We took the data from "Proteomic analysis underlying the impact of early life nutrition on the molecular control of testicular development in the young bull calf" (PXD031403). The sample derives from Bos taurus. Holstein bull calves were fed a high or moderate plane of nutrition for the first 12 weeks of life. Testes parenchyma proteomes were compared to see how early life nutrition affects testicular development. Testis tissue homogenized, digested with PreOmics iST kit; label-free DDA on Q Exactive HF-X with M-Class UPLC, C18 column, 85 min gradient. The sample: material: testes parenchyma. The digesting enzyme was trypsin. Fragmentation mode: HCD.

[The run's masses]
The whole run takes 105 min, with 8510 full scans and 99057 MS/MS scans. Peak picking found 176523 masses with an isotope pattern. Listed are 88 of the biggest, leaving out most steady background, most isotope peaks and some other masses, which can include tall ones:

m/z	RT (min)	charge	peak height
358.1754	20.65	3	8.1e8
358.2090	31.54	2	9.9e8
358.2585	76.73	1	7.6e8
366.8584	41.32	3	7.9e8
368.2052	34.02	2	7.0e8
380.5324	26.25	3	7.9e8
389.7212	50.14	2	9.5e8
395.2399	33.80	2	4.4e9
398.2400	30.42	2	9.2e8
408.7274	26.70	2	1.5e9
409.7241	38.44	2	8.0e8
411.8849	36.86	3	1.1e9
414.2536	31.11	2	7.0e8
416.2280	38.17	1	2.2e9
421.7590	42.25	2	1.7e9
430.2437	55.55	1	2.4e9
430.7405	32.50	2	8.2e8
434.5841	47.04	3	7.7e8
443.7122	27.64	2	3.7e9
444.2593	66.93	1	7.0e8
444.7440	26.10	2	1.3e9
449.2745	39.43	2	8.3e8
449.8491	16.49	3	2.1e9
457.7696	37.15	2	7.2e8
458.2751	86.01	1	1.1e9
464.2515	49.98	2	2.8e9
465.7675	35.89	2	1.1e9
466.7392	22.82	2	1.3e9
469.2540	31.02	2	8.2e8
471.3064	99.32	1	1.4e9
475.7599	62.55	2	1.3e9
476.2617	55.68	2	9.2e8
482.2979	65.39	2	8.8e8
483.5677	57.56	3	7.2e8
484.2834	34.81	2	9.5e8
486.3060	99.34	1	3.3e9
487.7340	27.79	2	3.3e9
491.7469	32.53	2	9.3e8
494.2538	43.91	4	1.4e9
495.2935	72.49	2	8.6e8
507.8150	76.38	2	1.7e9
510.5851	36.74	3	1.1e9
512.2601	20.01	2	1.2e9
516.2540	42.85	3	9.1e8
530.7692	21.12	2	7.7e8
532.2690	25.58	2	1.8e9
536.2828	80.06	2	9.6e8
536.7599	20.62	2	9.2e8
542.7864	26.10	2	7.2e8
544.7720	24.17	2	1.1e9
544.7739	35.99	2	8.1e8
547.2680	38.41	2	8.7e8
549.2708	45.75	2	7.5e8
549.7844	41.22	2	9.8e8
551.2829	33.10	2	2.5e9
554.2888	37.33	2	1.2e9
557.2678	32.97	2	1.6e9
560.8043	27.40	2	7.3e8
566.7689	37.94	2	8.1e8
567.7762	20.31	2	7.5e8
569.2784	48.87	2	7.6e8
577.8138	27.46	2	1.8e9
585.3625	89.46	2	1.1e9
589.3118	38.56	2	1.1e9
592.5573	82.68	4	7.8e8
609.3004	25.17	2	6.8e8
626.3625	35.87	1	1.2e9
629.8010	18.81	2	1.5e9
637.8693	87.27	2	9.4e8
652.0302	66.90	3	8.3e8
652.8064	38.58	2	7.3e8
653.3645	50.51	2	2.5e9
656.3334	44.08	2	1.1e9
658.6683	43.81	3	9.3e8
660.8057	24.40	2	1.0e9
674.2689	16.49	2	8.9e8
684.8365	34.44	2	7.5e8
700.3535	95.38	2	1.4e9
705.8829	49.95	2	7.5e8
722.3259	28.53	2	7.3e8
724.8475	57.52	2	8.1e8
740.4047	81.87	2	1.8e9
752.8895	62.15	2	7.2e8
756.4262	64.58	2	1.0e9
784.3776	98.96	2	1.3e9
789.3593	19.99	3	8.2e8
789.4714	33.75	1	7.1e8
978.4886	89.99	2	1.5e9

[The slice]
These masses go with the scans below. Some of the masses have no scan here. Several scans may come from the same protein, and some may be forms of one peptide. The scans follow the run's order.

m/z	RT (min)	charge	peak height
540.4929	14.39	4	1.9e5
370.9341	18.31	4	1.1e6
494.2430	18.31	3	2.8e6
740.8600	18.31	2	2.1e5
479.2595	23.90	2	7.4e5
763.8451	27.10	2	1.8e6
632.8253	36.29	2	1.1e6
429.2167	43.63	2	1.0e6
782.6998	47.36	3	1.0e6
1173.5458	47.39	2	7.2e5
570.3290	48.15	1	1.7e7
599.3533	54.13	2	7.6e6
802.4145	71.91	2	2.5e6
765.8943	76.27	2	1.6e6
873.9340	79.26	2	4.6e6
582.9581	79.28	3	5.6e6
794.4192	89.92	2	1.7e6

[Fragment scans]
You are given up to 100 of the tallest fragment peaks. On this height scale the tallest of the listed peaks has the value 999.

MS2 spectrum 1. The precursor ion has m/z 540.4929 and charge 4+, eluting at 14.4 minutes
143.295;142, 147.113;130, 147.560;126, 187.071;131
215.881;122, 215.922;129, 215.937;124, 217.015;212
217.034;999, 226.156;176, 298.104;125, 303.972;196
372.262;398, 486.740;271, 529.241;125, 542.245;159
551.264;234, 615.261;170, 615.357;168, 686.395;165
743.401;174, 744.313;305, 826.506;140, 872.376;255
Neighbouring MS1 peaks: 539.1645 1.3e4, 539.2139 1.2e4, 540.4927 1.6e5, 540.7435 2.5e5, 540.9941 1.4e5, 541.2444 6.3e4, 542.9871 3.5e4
Ranked matches:
- AREEEEQGEEGGDGAAGDPKK 90%
Source protein: PDGFA associated protein 1 (PDAP1, A0AAA9TKV8)
Peaks accounted for:
147.113: y1
187.071: GE internal
226.156: PK internal
372.262: y3
486.740: y11++
551.264: y12++
615.357: y6
686.395: y7
743.401: y8
744.313: b6
872.376: b7

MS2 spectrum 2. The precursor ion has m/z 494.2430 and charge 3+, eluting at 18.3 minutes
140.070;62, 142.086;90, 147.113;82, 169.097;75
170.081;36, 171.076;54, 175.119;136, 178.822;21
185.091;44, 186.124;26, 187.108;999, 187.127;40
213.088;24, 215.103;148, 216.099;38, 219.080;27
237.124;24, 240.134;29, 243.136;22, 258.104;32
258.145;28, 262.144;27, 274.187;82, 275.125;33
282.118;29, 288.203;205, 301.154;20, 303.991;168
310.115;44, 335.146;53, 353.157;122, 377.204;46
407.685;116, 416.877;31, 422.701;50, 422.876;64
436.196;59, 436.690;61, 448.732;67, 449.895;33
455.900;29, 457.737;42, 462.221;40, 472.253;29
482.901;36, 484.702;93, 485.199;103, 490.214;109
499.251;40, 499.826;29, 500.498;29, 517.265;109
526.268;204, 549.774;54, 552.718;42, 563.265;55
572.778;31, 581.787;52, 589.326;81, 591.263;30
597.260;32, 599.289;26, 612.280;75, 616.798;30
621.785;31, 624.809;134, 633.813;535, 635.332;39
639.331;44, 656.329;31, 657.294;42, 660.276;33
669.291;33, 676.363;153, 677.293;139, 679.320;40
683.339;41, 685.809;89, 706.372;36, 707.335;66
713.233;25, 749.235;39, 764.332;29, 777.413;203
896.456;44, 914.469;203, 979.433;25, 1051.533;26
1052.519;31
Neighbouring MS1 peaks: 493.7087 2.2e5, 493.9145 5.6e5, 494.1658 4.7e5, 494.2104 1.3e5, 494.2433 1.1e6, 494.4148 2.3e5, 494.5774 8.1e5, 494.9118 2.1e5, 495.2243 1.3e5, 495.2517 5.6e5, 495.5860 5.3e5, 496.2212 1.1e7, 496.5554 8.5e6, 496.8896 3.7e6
Ranked matches:
- DVSQHHTSTAELR 99%
Source protein: Multidrug resistance-associated protein 1 (ABCC1, Q8HXQ5)
Peaks accounted for:
175.119: y1
187.108: a2
215.103: b2
216.099: SQ internal
243.136: EL internal
275.125: b5-H2O++
288.203: y2
335.146: SQH-H2O internal
353.157: SQH internal
422.876: y11+++
448.732: y8-H2O++
455.900: y12+++
457.737: y8++
490.214: SQHH internal
517.265: y9-H2O++
526.268: y9++
581.787: y10-NH3++
589.326: y5
597.260: b11++
624.809: y11-H2O++
633.813: y11++
676.363: y6
683.339: y12++
777.413: y7
896.456: y8-H2O
914.469: y8
1051.533: y9

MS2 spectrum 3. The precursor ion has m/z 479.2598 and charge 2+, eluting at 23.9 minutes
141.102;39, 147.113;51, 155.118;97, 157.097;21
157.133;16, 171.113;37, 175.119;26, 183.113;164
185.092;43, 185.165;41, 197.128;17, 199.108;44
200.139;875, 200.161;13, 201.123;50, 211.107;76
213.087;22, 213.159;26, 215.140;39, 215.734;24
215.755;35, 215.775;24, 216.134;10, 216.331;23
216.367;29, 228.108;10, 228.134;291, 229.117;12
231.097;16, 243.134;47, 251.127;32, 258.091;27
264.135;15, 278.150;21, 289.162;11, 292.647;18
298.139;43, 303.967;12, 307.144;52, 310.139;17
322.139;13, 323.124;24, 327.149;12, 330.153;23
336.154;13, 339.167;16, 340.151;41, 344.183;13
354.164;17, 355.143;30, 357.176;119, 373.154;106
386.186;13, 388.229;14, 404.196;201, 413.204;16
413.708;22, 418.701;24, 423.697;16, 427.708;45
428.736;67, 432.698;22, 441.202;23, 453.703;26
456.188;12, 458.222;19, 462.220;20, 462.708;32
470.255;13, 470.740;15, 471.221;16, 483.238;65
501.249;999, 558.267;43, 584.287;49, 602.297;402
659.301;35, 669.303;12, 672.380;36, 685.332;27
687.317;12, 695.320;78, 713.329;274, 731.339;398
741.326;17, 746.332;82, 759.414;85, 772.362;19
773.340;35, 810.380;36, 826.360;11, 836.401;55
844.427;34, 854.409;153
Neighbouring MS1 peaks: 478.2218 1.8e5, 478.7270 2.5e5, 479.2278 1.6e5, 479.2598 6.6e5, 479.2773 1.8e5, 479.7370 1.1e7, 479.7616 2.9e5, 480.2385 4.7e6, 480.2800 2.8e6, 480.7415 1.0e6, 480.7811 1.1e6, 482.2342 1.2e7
Ranked matches:
- TPSGNLVNR 90%
Source protein: Multidrug resistance-associated protein 1 (ABCC1, Q8HXQ5)
Peaks accounted for:
171.113: a2
175.119: y1
199.108: b2
289.162: y2
388.229: y3
428.736: y8++
470.255: prec-H2O++
470.740: prec-NH3++
672.380: y6
759.414: y7
Likely interfering peptide: NLETPPC(cam)K/2 at m/z 479.74, with y1 147.113, b2 228.134, y2 307.144, b3 357.176, y3 404.196, b4 458.222, y4 501.249, y5 602.297, y6 731.339, y7 844.427

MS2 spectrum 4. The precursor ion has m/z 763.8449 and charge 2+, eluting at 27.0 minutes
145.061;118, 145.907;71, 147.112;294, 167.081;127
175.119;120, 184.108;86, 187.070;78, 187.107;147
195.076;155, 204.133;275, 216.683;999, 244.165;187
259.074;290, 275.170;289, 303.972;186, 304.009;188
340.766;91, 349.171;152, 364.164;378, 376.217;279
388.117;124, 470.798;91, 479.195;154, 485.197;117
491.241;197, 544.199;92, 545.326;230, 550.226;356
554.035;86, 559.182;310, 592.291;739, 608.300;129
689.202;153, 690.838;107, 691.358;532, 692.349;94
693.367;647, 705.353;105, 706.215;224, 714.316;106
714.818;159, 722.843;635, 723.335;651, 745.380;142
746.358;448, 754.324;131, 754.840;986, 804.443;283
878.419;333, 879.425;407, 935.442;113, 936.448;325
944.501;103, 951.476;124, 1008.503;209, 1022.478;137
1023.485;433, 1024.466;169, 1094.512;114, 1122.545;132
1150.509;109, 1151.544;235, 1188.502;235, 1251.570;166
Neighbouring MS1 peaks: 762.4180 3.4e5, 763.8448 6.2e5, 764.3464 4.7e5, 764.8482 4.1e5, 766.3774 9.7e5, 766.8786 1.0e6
Ranked matches:
- QM(ox)ENGM(ox)LVTDTAGK 99%
Source protein: Multidrug resistance-associated protein 1 (ABCC1, Q8HXQ5)
Peaks accounted for:
147.112: y1
187.107: y2-NH3
204.133: y2
259.074: b2-NH3
275.170: y3
376.217: y4
388.117: b3-NH3
491.241: y5
559.182: b5-NH3
592.291: y6
691.358: y7
706.215: b6-NH3
754.840: prec-H2O++
804.443: y8
944.501: y10-CH4SO
951.476: y9
1008.503: y10
1122.545: y11
1251.570: y12

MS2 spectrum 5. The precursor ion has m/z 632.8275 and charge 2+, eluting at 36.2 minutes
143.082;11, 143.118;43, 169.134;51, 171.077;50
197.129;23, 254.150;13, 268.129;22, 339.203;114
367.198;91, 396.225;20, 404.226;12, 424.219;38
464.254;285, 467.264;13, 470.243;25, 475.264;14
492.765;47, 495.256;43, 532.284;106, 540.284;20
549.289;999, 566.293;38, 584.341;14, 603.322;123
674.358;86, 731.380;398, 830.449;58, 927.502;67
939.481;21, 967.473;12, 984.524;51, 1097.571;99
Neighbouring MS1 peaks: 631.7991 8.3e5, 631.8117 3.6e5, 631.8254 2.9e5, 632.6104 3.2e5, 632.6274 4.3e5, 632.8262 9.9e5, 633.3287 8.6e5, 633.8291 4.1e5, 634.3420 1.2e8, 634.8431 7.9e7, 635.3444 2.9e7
Ranked matches:
- EPVPEEPGSPVK 60%
Source protein: Adducin 2 (ADD2, F1MXA4), if the peptide is right
Peaks accounted for:
470.243: y9++
584.341: y6
939.481: y9

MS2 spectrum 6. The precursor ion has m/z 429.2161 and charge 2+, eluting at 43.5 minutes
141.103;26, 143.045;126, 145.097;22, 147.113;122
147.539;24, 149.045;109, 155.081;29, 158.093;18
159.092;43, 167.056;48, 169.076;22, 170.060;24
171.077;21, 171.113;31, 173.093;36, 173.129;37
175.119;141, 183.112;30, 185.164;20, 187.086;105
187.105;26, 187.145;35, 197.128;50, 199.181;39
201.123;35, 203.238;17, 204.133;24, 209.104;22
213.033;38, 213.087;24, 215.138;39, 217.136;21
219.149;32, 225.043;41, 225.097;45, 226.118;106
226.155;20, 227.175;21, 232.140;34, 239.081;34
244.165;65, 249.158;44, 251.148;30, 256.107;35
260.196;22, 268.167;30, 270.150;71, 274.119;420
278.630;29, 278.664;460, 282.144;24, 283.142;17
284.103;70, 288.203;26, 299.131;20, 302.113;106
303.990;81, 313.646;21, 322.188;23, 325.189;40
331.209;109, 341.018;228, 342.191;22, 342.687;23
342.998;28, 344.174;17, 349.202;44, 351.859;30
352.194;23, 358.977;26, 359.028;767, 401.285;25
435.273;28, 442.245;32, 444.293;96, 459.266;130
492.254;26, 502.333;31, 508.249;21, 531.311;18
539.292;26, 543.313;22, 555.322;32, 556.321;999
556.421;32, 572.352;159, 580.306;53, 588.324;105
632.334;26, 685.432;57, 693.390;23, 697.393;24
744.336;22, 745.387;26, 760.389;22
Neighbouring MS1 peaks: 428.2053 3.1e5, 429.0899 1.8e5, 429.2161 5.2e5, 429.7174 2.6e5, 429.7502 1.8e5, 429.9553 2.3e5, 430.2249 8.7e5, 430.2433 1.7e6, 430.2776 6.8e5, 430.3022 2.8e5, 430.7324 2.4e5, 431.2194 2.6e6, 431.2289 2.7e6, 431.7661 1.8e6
Ranked matches:
- DWPQVGR 98%
Source protein: Multidrug resistance-associated protein 1 (ABCC1, Q8HXQ5)
Peaks accounted for:
158.093: y1-NH3
159.092: imm. W
175.119: y1
232.140: y2
270.150: y5-NH3++
274.119: a2
278.664: y5++
284.103: b2-H2O
302.113: b2
325.189: PQV internal
331.209: y3
442.245: y4-NH3
459.266: y4
539.292: y5-NH3
556.321: y5

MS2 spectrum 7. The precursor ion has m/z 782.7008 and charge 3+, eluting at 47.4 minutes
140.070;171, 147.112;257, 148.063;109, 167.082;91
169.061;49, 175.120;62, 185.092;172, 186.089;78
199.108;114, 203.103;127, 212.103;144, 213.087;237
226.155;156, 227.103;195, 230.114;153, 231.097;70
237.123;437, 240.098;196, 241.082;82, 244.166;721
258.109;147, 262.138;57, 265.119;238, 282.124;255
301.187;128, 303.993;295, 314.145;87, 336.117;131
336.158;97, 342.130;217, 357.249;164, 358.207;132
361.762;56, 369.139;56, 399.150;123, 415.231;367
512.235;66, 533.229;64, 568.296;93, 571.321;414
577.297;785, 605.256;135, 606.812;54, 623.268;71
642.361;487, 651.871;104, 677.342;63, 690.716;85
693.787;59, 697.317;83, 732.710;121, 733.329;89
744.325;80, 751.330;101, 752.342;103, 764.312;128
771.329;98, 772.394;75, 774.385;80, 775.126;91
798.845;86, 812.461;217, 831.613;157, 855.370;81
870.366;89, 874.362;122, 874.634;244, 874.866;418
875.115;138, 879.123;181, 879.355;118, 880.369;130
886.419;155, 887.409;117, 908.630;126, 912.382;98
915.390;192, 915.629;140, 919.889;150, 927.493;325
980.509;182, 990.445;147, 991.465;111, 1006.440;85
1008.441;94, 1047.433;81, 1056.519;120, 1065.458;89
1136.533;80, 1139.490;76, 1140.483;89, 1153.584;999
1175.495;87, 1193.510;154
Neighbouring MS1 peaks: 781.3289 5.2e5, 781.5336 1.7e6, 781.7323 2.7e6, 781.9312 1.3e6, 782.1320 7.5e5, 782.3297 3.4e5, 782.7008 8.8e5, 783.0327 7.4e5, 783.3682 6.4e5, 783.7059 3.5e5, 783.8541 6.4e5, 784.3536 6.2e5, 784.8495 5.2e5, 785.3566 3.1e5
Ranked matches:
- TYASAEQEQGQPEDGLAGVGGPGK 98%
Source protein: Multidrug resistance-associated protein 1 (ABCC1, Q8HXQ5)
Peaks accounted for:
147.112: y1
212.103: GGP internal
230.114: ASA internal
237.123: a2
265.119: b2
301.187: y3
314.145: QGQ internal
336.158: b3
342.130: PED internal
358.207: y4
399.150: PEDG internal
415.231: y5
512.235: PEDGL internal
568.296: y13-H2O++
571.321: y7
577.297: y13++
605.256: b6-H2O
623.268: b6
642.361: y8
733.329: b7-H2O
751.330: b7
812.461: y10
880.369: b8
927.493: y11
1008.441: b9
1047.433: b10-H2O
1056.519: y12
1065.458: b10
1153.584: y13
1175.495: b11-H2O
1193.510: b11

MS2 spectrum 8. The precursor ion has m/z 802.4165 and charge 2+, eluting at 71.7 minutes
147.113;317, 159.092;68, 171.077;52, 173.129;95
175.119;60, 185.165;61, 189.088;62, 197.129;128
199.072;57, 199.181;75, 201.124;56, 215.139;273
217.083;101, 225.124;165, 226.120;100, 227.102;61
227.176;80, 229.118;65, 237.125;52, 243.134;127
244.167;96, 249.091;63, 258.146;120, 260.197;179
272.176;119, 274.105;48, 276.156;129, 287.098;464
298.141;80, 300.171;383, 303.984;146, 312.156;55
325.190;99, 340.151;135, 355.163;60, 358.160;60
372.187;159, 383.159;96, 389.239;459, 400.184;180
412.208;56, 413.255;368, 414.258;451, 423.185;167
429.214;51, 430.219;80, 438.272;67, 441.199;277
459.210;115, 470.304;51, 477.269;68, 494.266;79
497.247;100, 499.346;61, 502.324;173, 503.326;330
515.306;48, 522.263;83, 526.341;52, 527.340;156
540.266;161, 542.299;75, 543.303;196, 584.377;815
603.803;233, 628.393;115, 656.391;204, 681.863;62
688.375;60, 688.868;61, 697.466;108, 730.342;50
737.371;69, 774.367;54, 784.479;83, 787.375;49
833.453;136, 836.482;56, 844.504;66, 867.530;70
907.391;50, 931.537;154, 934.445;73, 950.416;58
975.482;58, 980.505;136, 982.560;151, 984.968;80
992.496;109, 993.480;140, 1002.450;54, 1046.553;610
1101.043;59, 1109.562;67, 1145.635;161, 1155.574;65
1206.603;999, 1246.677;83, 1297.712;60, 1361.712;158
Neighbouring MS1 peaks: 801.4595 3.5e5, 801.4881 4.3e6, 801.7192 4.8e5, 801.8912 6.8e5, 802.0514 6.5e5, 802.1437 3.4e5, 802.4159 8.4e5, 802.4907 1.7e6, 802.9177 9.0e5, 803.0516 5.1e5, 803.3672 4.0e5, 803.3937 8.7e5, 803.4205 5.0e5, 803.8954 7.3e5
Ranked matches:
- ELDTVDSM(ox)IPQVIK 99%
Source protein: Multidrug resistance-associated protein 1 (ABCC1, Q8HXQ5)
Peaks accounted for:
147.113: y1
215.139: a2
225.124: b2-H2O
243.134: b2
260.197: y2
325.190: PQV internal
340.151: b3-H2O
358.160: b3
438.272: IPQV internal
441.199: b4-H2O
459.210: b4
470.304: y4-NH3
540.266: b5-H2O
584.377: y5
697.466: y6
844.504: y7
867.530: y8-CH4SO
931.537: y8
982.560: y9-CH4SO
1002.450: b9-H2O
1046.553: y9
1145.635: y10
1246.677: y11
1361.712: y12

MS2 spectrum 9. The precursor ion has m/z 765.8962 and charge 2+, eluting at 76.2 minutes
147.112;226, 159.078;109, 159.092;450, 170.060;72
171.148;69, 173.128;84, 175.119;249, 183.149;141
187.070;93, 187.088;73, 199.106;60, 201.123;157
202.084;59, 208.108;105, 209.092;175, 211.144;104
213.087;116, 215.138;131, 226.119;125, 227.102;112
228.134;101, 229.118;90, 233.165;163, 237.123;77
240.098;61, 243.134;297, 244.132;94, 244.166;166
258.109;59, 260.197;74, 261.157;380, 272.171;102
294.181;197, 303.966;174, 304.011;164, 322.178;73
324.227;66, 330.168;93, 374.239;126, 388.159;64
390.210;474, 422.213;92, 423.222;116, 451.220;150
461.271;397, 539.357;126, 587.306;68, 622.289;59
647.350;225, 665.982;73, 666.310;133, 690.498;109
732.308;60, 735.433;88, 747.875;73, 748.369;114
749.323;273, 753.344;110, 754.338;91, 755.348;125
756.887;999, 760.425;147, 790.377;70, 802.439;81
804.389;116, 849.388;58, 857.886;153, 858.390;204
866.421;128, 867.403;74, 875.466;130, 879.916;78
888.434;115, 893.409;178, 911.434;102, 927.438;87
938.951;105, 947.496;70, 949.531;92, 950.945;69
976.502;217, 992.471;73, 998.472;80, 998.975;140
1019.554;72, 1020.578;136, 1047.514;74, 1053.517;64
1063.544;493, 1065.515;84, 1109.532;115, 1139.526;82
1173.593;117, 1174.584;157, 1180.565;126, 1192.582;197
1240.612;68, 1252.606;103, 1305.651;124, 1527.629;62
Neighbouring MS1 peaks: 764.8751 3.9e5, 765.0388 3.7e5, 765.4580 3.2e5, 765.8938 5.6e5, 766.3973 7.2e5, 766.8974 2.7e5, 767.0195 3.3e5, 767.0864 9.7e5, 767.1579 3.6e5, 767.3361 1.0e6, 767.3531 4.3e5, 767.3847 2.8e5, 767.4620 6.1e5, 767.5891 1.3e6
Ranked matches:
- QPLESTDLWSLNK 99%
Source protein: Multidrug resistance-associated protein 1 (ABCC1, Q8HXQ5)
Peaks accounted for:
147.112: y1
159.092: imm. W
173.128: SL-CO internal
183.149: PL-CO internal
201.123: SL internal
208.108: b2-H2O
209.092: b2-NH3
211.144: PL internal
215.138: LE-CO internal
226.119: b2
228.134: LN internal
229.118: DL internal
243.134: LE internal
244.132: y2-NH3
261.157: y2
322.178: b3-NH3
330.168: LES internal
374.239: y3
451.220: b4-NH3
461.271: y4
647.350: y5
753.344: b7-H2O
754.338: b7-NH3
756.887: prec-H2O++
760.425: y6
866.421: b8-H2O
867.403: b8-NH3
875.466: y7
976.502: y8
1063.544: y9
1139.526: b10-H2O
1174.584: y10-H2O
1192.582: y10
1252.606: b11-H2O
1305.651: y11

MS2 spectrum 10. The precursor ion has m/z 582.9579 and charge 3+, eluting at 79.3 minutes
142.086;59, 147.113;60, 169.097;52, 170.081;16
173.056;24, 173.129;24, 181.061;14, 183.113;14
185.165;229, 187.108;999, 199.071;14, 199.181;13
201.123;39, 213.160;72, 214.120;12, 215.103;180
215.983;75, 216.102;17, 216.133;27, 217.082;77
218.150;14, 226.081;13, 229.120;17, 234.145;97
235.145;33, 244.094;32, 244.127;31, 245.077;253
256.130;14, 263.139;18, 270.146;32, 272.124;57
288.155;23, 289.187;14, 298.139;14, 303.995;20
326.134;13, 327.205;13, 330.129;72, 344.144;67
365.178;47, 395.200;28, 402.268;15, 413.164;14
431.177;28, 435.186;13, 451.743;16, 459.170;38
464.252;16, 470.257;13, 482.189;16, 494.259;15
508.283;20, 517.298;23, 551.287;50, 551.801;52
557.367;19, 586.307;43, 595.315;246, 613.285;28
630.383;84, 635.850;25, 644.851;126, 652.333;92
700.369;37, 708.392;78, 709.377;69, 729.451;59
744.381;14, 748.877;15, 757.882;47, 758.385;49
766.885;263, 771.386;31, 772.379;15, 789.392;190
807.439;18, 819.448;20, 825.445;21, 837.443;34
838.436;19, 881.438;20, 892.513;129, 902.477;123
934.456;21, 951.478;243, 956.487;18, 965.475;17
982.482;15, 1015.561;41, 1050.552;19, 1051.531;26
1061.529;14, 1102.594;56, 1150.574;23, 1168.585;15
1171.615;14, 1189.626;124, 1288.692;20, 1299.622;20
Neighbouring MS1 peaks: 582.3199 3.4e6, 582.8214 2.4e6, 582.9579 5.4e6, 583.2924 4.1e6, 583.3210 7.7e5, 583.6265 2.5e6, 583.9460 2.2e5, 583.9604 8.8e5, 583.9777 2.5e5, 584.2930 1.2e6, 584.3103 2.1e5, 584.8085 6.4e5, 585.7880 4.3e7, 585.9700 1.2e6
Ranked matches:
- DVDEVSSLLHTSVMSK 99%
Source protein: T-complex protein 1 subunit theta (CCT8, Q3ZCI9)
Peaks accounted for:
147.113: y1
173.129: SL-CO internal
183.113: SL-H2O internal
187.108: a2
201.123: SL internal
215.103: b2
216.133: y2-H2O
217.082: DE-CO internal
229.120: EV internal
234.145: y2
245.077: DE internal
270.146: SSL-H2O internal
288.155: SSL internal
326.134: VDE-H2O internal
330.129: b3
344.144: VDE internal
395.200: y7++
431.177: a4
451.743: y8++
459.170: b4
464.252: y4
508.283: y9++
551.287: y5
551.801: y10++
586.307: y11-H2O++
595.315: y11++
635.850: y12-H2O++
644.851: y12++
652.333: y6
700.369: y13-H2O++
709.377: y13++
757.882: y14-H2O++
758.385: y14-H2O++ isotope
766.885: y14++
771.386: y7-H2O
789.392: y7
902.477: y8
1015.561: y9
1102.594: y10
1171.615: y11-H2O
1189.626: y11
1288.692: y12

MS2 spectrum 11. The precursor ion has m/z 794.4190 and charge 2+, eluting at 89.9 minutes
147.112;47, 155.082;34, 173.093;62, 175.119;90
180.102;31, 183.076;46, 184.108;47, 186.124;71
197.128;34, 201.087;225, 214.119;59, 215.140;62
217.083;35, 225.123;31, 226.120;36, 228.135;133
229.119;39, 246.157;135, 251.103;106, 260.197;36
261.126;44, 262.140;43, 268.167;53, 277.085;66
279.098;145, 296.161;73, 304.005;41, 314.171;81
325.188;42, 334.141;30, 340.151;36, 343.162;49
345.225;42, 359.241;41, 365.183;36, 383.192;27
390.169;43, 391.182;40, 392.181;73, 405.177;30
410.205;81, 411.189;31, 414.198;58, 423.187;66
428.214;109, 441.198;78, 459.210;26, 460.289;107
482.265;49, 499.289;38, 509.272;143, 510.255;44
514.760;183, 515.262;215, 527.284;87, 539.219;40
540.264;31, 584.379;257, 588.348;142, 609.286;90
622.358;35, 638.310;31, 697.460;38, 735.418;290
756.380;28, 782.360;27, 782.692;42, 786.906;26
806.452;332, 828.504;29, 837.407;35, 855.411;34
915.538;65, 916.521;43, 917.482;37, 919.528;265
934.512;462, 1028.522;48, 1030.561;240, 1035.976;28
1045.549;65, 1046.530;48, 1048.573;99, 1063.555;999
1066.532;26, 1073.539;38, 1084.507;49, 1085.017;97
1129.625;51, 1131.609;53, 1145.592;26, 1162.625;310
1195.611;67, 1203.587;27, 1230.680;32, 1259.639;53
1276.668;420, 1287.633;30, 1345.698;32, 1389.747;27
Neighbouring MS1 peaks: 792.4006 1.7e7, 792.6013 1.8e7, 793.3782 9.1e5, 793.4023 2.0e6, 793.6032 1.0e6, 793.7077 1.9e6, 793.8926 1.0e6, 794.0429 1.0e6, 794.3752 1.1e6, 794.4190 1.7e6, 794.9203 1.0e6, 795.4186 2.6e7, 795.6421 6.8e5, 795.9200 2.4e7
Compared with scan 8, the neutral mass is about 16.00 Da lighter. Shared peaks include scan 8's b4, y1, y2, y5 and y6. Moved by the same mass: scan 8's y7 to 828.504, y8 to 915.538, y9 to 1030.561, y10 to 1129.625, y11 to 1230.680.
Ranked matches:
- ELDTVDSMIPQVIK 90%
Source protein: Multidrug resistance-associated protein 1 (ABCC1, Q8HXQ5)
Peaks accounted for:
147.112: y1
215.140: a2
225.123: b2-H2O
260.197: y2
340.151: b3-H2O
441.198: b4-H2O
459.210: b4
540.264: b5-H2O
584.379: y5
697.460: y6
828.504: y7
915.538: y8
1030.561: y9
1129.625: y10
1230.680: y11
1345.698: y12
Likely interfering peptide: EAINVEQAFQTIAR/2 at m/z 795.42, with y1 175.119, b2 201.087, y2 246.157, b3 314.171, y3 359.241, b4 428.214, y4 460.289, b5 527.284, y5 588.348, y6 735.418, y7 806.452, y8 934.512, y9 1063.555, y10 1162.625, y11 1276.668, y12 1389.747

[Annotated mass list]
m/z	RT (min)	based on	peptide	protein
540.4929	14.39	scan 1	AREEEEQGEEGGDGAAGDPKK	PDAP1
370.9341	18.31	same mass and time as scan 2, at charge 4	DVSQHHTSTAELR	ABCC1
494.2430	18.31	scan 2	DVSQHHTSTAELR	ABCC1
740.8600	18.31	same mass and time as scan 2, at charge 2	DVSQHHTSTAELR	ABCC1
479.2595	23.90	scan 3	TPSGNLVNR	ABCC1
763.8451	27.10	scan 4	QM(ox)ENGM(ox)LVTDTAGK	ABCC1
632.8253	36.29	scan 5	EPVPEEPGSPVK (uncertain)	ADD2, if the peptide is right
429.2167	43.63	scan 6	DWPQVGR	ABCC1
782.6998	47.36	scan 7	TYASAEQEQGQPEDGLAGVGGPGK	ABCC1
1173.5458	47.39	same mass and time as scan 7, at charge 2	TYASAEQEQGQPEDGLAGVGGPGK	ABCC1
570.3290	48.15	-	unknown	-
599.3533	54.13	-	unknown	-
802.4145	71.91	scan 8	ELDTVDSM(ox)IPQVIK	ABCC1
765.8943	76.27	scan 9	QPLESTDLWSLNK	ABCC1
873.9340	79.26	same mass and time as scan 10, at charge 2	DVDEVSSLLHTSVMSK	CCT8
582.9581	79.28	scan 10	DVDEVSSLLHTSVMSK	CCT8
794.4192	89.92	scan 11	ELDTVDSMIPQVIK	ABCC1

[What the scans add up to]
- Scans 2, 3, 4, 6, 7, 8, 9 and 11: 7 peptides of Multidrug resistance-associated protein 1 (ABCC1, Q8HXQ5). These scans cover residues 234-246, 868-891, 895-908, 923-935, 1066-1074, 1078-1091 and 1285-1291 of its 1530 residues.